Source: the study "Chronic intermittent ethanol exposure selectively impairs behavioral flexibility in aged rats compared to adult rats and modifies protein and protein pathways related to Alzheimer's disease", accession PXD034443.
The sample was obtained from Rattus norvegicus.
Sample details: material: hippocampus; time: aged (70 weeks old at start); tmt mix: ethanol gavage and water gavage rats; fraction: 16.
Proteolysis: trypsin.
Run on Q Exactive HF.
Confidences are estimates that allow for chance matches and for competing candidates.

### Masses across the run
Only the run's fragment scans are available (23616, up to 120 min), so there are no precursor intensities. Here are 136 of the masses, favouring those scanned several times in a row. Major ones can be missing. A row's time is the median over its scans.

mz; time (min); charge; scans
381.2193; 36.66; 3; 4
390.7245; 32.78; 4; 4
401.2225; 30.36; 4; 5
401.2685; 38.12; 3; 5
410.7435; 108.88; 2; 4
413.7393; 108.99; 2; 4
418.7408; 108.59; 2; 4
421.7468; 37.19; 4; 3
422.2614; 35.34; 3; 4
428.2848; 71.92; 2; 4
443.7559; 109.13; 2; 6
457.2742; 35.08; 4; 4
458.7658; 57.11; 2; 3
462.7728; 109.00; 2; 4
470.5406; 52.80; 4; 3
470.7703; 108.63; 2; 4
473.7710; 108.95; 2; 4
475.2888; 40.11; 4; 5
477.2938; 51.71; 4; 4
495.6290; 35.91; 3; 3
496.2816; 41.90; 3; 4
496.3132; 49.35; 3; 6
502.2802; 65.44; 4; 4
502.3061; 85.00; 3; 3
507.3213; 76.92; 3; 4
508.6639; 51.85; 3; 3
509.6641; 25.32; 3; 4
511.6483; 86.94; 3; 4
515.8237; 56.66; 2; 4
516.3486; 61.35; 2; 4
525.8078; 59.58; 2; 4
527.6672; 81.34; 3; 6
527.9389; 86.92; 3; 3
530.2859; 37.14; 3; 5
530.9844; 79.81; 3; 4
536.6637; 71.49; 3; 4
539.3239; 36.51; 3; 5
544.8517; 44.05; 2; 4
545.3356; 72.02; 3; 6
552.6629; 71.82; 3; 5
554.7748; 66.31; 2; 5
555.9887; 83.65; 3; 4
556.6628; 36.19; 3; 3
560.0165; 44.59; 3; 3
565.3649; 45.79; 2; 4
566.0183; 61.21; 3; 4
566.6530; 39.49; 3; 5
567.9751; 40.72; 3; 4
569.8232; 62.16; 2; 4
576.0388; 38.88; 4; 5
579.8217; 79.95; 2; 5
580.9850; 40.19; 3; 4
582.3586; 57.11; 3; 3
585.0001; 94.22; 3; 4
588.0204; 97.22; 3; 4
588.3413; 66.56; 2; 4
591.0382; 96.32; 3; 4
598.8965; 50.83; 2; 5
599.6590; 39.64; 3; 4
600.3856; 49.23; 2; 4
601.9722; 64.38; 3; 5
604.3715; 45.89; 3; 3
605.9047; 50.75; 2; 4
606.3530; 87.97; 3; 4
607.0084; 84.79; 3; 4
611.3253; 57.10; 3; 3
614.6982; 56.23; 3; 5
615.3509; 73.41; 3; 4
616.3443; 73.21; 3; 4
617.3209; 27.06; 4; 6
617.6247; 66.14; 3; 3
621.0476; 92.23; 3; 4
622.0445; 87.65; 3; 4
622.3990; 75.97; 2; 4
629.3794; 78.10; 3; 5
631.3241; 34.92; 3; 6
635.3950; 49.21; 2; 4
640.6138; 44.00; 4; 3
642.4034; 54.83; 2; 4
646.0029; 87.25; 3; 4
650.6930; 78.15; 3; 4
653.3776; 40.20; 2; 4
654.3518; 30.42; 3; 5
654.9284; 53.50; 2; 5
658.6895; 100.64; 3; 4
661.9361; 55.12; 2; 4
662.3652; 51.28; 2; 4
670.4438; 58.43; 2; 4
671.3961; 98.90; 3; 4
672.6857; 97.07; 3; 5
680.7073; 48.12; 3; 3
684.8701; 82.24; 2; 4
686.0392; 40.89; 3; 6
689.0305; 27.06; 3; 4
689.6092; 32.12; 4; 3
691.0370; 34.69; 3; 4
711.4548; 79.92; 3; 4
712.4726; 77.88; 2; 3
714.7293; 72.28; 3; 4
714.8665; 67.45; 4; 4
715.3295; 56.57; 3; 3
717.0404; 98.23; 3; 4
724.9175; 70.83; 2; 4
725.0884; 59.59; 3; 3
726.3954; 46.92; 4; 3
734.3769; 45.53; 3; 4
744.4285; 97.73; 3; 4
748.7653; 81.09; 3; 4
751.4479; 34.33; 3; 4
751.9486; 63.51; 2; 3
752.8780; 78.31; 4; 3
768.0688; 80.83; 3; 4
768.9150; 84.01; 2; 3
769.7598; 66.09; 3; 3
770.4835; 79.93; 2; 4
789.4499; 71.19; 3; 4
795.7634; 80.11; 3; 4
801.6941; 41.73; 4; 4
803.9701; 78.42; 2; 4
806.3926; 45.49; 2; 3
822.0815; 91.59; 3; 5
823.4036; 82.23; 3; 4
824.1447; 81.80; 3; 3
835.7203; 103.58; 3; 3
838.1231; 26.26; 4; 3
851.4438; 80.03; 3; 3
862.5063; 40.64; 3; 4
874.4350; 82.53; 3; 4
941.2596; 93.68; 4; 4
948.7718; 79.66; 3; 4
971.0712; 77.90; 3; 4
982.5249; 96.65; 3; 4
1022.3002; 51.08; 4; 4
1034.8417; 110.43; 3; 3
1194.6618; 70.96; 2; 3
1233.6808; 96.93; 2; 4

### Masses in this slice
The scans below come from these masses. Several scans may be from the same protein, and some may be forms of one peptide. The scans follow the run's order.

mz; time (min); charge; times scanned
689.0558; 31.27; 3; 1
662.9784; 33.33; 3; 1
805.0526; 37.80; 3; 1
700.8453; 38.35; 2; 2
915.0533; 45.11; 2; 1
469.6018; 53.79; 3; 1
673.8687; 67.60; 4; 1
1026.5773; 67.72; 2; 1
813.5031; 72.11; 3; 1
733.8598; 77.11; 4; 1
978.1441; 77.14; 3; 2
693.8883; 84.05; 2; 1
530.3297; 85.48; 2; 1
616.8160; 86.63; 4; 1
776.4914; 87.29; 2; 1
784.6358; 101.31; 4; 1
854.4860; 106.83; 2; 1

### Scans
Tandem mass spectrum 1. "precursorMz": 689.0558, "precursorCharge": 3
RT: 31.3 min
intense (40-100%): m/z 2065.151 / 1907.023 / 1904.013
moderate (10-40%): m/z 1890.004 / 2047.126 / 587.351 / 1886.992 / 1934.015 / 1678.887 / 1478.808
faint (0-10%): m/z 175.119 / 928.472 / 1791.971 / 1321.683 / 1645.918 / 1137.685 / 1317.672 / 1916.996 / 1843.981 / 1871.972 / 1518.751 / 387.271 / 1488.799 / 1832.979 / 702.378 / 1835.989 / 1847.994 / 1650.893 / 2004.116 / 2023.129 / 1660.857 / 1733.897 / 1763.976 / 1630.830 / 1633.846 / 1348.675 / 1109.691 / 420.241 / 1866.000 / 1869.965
Candidates: {"(tmtpro)-DRK(tmtpro)EPEDAELVR": "99%"}
Source protein: A-kinase anchor protein 7 isoforms delta and gamma (Akap7, Q6JP77)
Matched peaks: y1 = 175.119, y3 = 387.271, b1 = 420.241, y5 = 587.351, y6 = 702.378, y8 = 928.472, a4 = 1109.691, b4 = 1137.685, b7 = 1478.808, y11 = 1645.918, a9 = 1650.893, b9 = 1678.887, a10 = 1763.976, b10 = 1791.971, precursor = 2065.151

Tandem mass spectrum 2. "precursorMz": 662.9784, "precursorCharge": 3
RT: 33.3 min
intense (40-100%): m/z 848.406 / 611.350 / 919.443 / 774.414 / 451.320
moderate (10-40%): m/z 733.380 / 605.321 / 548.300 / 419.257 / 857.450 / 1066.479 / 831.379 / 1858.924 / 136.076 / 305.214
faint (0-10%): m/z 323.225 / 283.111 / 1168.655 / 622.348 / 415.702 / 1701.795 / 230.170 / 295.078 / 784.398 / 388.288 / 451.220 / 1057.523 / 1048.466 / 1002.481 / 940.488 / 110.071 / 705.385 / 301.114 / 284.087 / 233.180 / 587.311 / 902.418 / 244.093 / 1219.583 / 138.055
Candidates: {"(tmtpro)-NEGQDAM(ox)M(ox)YC(cam)K(tmtpro)": "99%"}
Source protein: Neuroplastin (Nptn, P97546)
Matched peaks: immonium Y = 136.076, int(QD) = 244.093, int(M(ox)M(ox)) = 295.078, int(GQD) = 301.114, intact tag = 305.214, b1 = 419.257, y1 = 451.320, b2 = 548.300, b3-H2O = 587.311, b3 = 605.321, y2 = 611.350, a4 = 705.385, b4 = 733.380, y3 = 774.414, b5-NH3 = 831.379, b5 = 848.406, y4-CH4SO = 857.450, b6-NH3 = 902.418, b6 = 919.443, b7-CH4SO = 1002.481, b7-H2O = 1048.466, b7 = 1066.479

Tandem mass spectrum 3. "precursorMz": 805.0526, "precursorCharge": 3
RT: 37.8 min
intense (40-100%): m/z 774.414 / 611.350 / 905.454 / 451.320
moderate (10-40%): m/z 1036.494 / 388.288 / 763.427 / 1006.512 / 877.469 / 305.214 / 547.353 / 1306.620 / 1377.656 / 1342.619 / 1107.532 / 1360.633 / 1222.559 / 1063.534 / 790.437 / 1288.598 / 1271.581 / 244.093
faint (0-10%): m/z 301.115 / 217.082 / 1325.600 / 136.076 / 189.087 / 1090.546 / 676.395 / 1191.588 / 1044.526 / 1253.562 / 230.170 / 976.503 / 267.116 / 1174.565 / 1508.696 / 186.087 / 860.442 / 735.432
Relative to scan 2, this peptide measures about 426.22 Da heavier. The peaks in common include that scan's y1, y2 and y3.
Candidates: {"SENK(tmtpro)NEGQDAMMYC(cam)K(tmtpro)": "99%"}
Source protein: Neuroplastin (Nptn, P97546)
Matched peaks: immonium Y = 136.076, int(GQ) = 186.087, a2 = 189.087, b2 = 217.082, int(EN) = 244.093, int(NEG) = 301.115, intact tag = 305.214, y1 = 451.320, int(NK(tmtpro)) = 547.353, y2 = 611.350, int(ENK(tmtpro)) = 676.395, a4 = 735.432, b4 = 763.427, y3 = 774.414, int(ENK(tmtpro)N) = 790.437, b5-NH3 = 860.442, b5 = 877.469, y4 = 905.454, b6 = 1006.512, y5 = 1036.494, b7 = 1063.534, y6 = 1107.532, b8-NH3 = 1174.565, b8 = 1191.588, y7 = 1222.559, b9-H2O = 1288.598, b9 = 1306.620, b10-NH3 = 1360.633, b10 = 1377.656, b11 = 1508.696

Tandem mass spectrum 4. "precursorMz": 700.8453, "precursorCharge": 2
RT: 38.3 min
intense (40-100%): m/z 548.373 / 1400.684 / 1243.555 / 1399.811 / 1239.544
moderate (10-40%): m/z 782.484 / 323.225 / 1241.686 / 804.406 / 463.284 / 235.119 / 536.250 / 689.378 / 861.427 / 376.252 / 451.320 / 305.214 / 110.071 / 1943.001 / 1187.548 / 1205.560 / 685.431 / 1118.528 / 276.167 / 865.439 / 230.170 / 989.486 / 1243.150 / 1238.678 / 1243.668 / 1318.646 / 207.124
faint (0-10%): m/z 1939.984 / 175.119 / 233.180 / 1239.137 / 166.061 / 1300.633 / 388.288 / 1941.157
Candidates: {"(tmtpro)-AMTAADMETR": "90%"}
Source protein: Calpain-5 (Capn5, Q8R4C0)
Matched peaks: y1 = 175.119, y2 = 276.167, intact tag = 305.214, b1 = 376.252, y4 = 536.250, b6 = 865.439, precursor = 1400.684

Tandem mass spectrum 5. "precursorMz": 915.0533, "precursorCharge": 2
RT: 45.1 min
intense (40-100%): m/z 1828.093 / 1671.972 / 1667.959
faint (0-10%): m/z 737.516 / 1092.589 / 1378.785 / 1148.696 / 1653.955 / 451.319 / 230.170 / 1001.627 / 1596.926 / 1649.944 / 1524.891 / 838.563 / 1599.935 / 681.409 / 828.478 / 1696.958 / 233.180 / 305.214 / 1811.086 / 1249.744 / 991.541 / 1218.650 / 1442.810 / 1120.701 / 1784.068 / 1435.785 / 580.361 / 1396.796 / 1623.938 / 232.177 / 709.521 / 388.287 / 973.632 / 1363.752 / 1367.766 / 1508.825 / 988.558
Candidates: {"(tmtpro)-K(tmtpro)TYFTEK(tmtpro)": "99%"}
Source protein: Neuronal calcium sensor 1 (Ncs1, P62168)
Matched peaks: intact tag = 305.214, y1 = 451.319, y2 = 580.361, y3 = 681.409, a1 = 709.521, b1 = 737.516, y4 = 828.478, b2 = 838.563, a3 = 973.632, y5 = 991.541, b3 = 1001.627, y6 = 1092.589, a4 = 1120.701, b4 = 1148.696, b5 = 1249.744, b6 = 1378.785

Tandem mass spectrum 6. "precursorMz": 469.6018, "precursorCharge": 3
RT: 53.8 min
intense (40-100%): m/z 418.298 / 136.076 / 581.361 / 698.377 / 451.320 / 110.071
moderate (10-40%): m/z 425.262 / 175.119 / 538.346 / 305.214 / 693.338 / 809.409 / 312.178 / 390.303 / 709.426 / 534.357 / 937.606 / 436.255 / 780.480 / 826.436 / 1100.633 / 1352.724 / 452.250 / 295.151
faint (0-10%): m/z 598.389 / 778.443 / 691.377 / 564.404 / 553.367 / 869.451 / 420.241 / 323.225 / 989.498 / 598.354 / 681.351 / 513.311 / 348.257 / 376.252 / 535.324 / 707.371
Candidates: {"(tmtpro)-LYQC(cam)LLHR": "99%"}
Source protein: X-ray repair cross complementing 5 (Xrcc5, A0ABK0LB79)
Matched peaks: immonium H = 110.071, immonium Y = 136.076, y1 = 175.119, y2-NH3 = 295.151, intact tag = 305.214, y2 = 312.178, a1 = 390.303, b1 = 418.298, y3 = 425.262, y4 = 538.346, a2 = 553.367, b2 = 581.361, y5-NH3 = 681.351, y5 = 698.377, b3 = 709.426, y6-NH3 = 809.409, y6 = 826.436, b4 = 869.451, y7 = 989.498

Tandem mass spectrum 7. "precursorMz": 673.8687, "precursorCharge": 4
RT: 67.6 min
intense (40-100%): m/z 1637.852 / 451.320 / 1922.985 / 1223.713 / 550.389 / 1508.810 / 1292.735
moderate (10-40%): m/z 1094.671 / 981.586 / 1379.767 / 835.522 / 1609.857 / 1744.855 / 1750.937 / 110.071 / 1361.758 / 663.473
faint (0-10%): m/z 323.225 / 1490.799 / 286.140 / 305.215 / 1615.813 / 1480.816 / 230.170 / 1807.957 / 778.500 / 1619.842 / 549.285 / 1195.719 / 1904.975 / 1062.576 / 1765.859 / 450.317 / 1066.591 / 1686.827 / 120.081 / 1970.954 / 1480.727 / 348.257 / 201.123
Candidates: no peptide assigned

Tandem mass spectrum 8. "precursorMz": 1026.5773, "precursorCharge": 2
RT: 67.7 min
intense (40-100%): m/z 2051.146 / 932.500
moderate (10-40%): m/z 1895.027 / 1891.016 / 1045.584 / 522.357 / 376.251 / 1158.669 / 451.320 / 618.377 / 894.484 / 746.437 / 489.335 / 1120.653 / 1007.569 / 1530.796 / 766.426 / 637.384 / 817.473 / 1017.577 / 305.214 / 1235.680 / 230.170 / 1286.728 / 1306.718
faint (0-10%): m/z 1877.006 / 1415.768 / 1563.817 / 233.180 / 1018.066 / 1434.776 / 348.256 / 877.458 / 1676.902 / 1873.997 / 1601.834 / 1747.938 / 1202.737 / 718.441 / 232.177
Candidates: {"(tmtpro)-AIEQADLLQEDAK(tmtpro)": "99%"}
Source protein: a variant or close relative of Adaptor related protein complex 1 subunit sigma 1 (Ap1s1, A0ABK0LEE5)
Matched peaks: intact tag = 305.214, a1 = 348.256, b1 = 376.251, y1 = 451.320, b2 = 489.335, y2 = 522.357, b3 = 618.377, y3 = 637.384, a4 = 718.441, b4 = 746.437, y4 = 766.426, b5 = 817.473, y5-NH3 = 877.458, y5 = 894.484, b6 = 932.500, y6 = 1007.569, precursor-H2O²⁺ = 1017.577, precursor-NH3²⁺ = 1018.066, b7 = 1045.584, y7 = 1120.653, b8 = 1158.669, y8 = 1235.680, b9 = 1286.728, y9 = 1306.718, b10 = 1415.768, y10 = 1434.776, b11 = 1530.796, y11 = 1563.817, b12 = 1601.834, y12 = 1676.902

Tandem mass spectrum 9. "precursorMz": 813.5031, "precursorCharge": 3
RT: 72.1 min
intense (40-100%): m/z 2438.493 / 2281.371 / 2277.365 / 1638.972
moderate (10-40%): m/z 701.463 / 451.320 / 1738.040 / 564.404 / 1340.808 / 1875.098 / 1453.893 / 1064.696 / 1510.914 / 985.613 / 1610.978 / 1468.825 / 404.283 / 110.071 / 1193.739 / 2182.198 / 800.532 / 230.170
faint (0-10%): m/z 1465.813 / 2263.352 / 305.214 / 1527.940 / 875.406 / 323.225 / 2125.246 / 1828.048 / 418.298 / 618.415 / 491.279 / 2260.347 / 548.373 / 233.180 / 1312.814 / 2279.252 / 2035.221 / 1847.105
Candidates: {"(tmtpro)-VLK(tmtpro)DEFLGQVHLK(tmtpro)": "99%"}
Source protein: Calpain-5 (Capn5, Q8R4C0)
Matched peaks: immonium H = 110.071, intact tag = 305.214, b1 = 404.283, y1 = 451.320, y2 = 564.404, y3 = 701.463, y4 = 800.532, y6 = 985.613, b4 = 1064.696, b5 = 1193.739, a6 = 1312.814, b6 = 1340.808, b7 = 1453.893, b8 = 1510.914, a9 = 1610.978, b9 = 1638.972, b10 = 1738.040, a11 = 1847.105, b11 = 1875.098, y12 = 2035.221, precursor = 2438.493

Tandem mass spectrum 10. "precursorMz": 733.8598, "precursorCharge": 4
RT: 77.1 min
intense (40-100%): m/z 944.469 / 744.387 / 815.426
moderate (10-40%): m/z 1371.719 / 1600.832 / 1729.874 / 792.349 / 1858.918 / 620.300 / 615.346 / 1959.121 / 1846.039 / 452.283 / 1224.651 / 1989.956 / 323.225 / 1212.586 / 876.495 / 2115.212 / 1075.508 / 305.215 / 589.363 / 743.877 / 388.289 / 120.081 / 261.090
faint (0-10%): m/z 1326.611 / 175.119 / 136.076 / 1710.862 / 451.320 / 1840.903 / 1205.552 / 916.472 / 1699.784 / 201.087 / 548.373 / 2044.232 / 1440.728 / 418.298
Candidates: {"(tmtpro)-FYEAEMEELDFK(tmtpro)GDTEQSR": "99%"}
Source protein: Serpin B6 (Serpinb6a, A0ABK0LM84)
Matched peaks: immonium F = 120.081, immonium Y = 136.076, y1 = 175.119, int(EA) = 201.087, int(EM) = 261.090, intact tag = 305.215, b1 = 452.283, b2 = 615.346, y5 = 620.300, y10²⁺ = 743.877, b3 = 744.387, y7 = 792.349, b4 = 815.426, a5 = 916.472, b5 = 944.469, b6 = 1075.508, y8 = 1224.651, y9 = 1371.719, y12-H2O = 1710.862, y13-NH3 = 1840.903

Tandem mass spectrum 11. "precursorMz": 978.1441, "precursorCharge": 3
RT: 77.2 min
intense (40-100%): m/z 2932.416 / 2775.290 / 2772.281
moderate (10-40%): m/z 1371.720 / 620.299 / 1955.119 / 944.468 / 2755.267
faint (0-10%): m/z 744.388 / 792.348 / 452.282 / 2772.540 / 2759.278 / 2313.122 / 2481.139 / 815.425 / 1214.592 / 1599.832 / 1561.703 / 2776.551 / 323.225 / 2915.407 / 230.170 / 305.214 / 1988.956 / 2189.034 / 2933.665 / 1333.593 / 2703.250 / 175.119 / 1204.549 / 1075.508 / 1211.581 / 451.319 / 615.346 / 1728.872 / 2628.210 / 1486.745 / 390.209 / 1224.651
Same neutral mass as scan 10, at another charge and at about the same time. The peaks in common include that scan's b4, b5, b6, y1, y5, y7, y8 and y9.
Candidates: {"(tmtpro)-FYEAEMEELDFK(tmtpro)GDTEQSR": "99%"}
Source protein: Serpin B6 (Serpinb6a, A0ABK0LM84)
Matched peaks: y1 = 175.119, intact tag = 305.214, y3 = 390.209, b1 = 452.282, b2 = 615.346, y5 = 620.299, b3 = 744.388, y7 = 792.348, b4 = 815.425, b5 = 944.468, b6 = 1075.508, b7 = 1204.549, y8 = 1224.651, b8 = 1333.593, y9 = 1371.720, y10 = 1486.745, b10 = 1561.703, y11 = 1599.832, y12 = 1728.872, y14 = 1988.956, y16 = 2189.034, b14 = 2313.122, y18 = 2481.139, precursor = 2932.416

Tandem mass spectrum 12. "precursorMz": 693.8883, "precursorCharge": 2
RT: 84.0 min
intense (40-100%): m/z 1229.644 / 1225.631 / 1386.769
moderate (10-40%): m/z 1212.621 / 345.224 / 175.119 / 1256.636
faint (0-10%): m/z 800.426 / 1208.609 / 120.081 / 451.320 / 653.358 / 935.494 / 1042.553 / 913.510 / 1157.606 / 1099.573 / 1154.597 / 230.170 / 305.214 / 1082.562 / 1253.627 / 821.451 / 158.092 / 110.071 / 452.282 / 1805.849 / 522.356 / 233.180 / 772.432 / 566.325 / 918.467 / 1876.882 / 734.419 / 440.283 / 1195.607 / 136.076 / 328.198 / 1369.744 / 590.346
Candidates: {"(tmtpro)-FNSFLEGLR": "99%"}
Source protein: X-ray repair cross complementing 5 (Xrcc5, A0ABK0LB79)
Matched peaks: immonium F = 120.081, y1-NH3 = 158.092, y1 = 175.119, intact tag = 305.214, y3-NH3 = 328.198, y3 = 345.224, b1 = 452.282, b2 = 566.325, b3 = 653.358, y6 = 734.419, a4 = 772.432, b4 = 800.426, y7 = 821.451, b5 = 913.510, y8-NH3 = 918.467, y8 = 935.494, b6 = 1042.553, b7 = 1099.573, precursor = 1386.769

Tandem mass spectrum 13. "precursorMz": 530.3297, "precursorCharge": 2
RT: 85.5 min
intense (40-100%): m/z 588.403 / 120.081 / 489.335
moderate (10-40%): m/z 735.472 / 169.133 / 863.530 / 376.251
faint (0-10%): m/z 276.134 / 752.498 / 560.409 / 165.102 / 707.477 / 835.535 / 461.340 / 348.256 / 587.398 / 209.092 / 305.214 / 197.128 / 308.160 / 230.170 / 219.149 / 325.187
Candidates: unassigned

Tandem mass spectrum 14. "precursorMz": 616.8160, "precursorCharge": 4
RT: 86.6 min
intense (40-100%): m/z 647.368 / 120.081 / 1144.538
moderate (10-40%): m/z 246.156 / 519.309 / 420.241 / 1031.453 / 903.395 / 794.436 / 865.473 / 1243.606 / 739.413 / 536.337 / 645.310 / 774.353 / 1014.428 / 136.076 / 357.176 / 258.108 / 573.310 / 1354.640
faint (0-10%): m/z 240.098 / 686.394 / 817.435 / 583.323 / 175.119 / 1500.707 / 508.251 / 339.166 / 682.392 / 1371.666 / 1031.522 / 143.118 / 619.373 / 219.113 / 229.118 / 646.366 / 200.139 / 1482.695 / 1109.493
Candidates: {"(tmtpro)-DVQFAVEQVLQEEHFDAR": "99%"}
Source protein: Acylamino-acid-releasing enzyme (Apeh, P13676)
Matched peaks: immonium F = 120.081, y1 = 175.119, int(FA) = 219.113, int(VE) = 229.118, int(EQ-H2O) = 240.098, y2 = 246.156, int(EQ) = 258.108, int(VEQ-H2O) = 339.166, int(VEQ) = 357.176, b1 = 420.241, y4 = 508.251, b2 = 519.309, a3 = 619.373, y5 = 645.310, b3 = 647.368, y6 = 774.353, b4 = 794.436, b5 = 865.473, y7 = 903.395, y8-NH3 = 1014.428, y8 = 1031.453, y9 = 1144.538, y10 = 1243.606, y11-NH3 = 1354.640, y11 = 1371.666, y12-H2O = 1482.695, y12 = 1500.707

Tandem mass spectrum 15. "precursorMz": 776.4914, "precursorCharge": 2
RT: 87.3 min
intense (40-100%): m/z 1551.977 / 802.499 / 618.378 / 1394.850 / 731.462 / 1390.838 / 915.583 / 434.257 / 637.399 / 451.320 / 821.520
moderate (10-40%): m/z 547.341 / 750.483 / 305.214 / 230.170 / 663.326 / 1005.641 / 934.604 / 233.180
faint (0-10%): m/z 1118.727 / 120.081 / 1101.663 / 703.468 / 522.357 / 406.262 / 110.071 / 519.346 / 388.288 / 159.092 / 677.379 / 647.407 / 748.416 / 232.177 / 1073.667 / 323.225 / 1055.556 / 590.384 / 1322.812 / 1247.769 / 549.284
Candidates: {"(tmtpro)-EIAIALWK(tmtpro)": "99%"}
Source protein: DCN1-like protein 3 (Dcun1d3, Q4V8B2)
Matched peaks: immonium W = 159.092, intact tag = 305.214, a1 = 406.262, b1 = 434.257, y1 = 451.320, a2 = 519.346, b2 = 547.341, a3 = 590.384, b3 = 618.378, y2 = 637.399, a4 = 703.468, b4 = 731.462, y3 = 750.483, b5 = 802.499, y4 = 821.520, b6 = 915.583, y5 = 934.604, y6 = 1005.641, a7 = 1073.667, b7 = 1101.663, y7 = 1118.727, precursor = 1551.977

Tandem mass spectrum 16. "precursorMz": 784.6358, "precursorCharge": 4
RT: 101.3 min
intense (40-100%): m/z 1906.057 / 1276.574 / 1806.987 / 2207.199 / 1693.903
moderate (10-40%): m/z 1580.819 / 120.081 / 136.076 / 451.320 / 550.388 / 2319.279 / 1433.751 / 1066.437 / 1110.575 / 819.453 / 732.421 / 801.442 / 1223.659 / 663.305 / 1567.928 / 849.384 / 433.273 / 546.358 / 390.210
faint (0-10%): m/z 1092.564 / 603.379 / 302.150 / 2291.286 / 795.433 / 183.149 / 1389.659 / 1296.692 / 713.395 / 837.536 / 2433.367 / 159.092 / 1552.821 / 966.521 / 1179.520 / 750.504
Candidates: {"(tmtpro)-QLGESFSGIYC(cam)SLLPLGC(cam)WSADSQR": "99%"}
Source protein: Acylamino-acid-releasing enzyme (Apeh, P13676)
Matched peaks: immonium F = 120.081, immonium Y = 136.076, immonium W = 159.092, y3 = 390.210, b1 = 433.273, b2 = 546.358, b3 = 603.379, y6 = 663.305, b4 = 732.421, b5-H2O = 801.442, b5 = 819.453, y7 = 849.384, b6 = 966.521, y9 = 1066.437, b8-H2O = 1092.564, b8 = 1110.575, y10 = 1179.520, b9 = 1223.659, y11 = 1276.574, y12 = 1389.659

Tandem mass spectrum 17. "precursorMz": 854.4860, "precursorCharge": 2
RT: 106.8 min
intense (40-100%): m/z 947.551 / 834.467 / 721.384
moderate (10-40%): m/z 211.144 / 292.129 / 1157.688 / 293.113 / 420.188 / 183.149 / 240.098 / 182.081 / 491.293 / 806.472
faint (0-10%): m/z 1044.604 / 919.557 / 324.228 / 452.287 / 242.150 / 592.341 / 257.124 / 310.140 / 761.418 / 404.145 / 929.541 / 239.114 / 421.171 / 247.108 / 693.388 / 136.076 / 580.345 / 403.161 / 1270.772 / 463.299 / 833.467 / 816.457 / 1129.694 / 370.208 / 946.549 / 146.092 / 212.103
Candidates: {"(tmtpro)-WTELLPLIQQY": "99%"}
Source protein: Ribonuclease inhibitor (Rnh1, P29315)
Matched peaks: immonium Y = 136.076, y1 = 182.081, int(LP-CO) = 183.149, int(LP) = 211.144, int(IQ) = 242.150, int(QQ) = 257.124, y2-H2O = 292.129, y2-NH3 = 293.113, y2 = 310.140, int(LLP) = 324.228, int(IQQ) = 370.208, y3-H2O = 420.188, y3-NH3 = 421.171, int(PLIQ) = 452.287, a1 = 463.299, b1 = 491.293, int(PLIQQ) = 580.345, b2 = 592.341, a3 = 693.388, b3 = 721.384, y6 = 761.418, a4 = 806.472, b4-H2O = 816.457, b4 = 834.467, a5 = 919.557, b5-H2O = 929.541, b5 = 947.551, b6 = 1044.604, a7 = 1129.694, b7 = 1157.688, b8 = 1270.772

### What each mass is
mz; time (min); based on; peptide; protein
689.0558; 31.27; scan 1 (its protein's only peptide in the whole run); (tmtpro)-DRK(tmtpro)EPEDAELVR; Akap7 (rests on one peptide)
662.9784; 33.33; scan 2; (tmtpro)-NEGQDAM(ox)M(ox)YC(cam)K(tmtpro); Nptn
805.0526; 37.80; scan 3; SENK(tmtpro)NEGQDAMMYC(cam)K(tmtpro); Nptn
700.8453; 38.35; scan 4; (tmtpro)-AMTAADMETR; Capn5
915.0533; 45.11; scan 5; (tmtpro)-K(tmtpro)TYFTEK(tmtpro); Ncs1
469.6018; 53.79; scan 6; (tmtpro)-LYQC(cam)LLHR; Xrcc5
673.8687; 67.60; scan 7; unlabelled; -
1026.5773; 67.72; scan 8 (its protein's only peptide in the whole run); (tmtpro)-AIEQADLLQEDAK(tmtpro); a variant or close relative of Ap1s1 (rests on one peptide)
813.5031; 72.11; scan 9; (tmtpro)-VLK(tmtpro)DEFLGQVHLK(tmtpro); Capn5
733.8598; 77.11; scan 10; (tmtpro)-FYEAEMEELDFK(tmtpro)GDTEQSR; Serpinb6a
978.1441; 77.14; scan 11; (tmtpro)-FYEAEMEELDFK(tmtpro)GDTEQSR; Serpinb6a
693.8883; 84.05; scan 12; (tmtpro)-FNSFLEGLR; Xrcc5
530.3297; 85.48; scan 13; unlabelled; -
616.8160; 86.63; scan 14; (tmtpro)-DVQFAVEQVLQEEHFDAR; Apeh
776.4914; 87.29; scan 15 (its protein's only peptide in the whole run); (tmtpro)-EIAIALWK(tmtpro); Dcun1d3 (rests on one peptide)
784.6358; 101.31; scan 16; (tmtpro)-QLGESFSGIYC(cam)SLLPLGC(cam)WSADSQR; Apeh
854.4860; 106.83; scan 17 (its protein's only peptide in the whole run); (tmtpro)-WTELLPLIQQY; Rnh1 (rests on one peptide)

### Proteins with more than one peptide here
- Scans 2 and 3: 2 peptides of Neuroplastin (Nptn, P97546). These scans cover residues 245-259 of its 393 residues.
- Scans 4 and 9: 2 peptides of Calpain-5 (Capn5, Q8R4C0). These scans cover residues 234-243 and 586-598 of its 640 residues.
- Scans 6 and 12: 2 peptides of X-ray repair cross complementing 5 (Xrcc5, A0ABK0LB79). These scans cover residues 634-641 and 800-808 of its 876 residues.
- Scans 14 and 16: 2 peptides of Acylamino-acid-releasing enzyme (Apeh, P13676). These scans cover residues 351-375 and 562-579 of its 732 residues.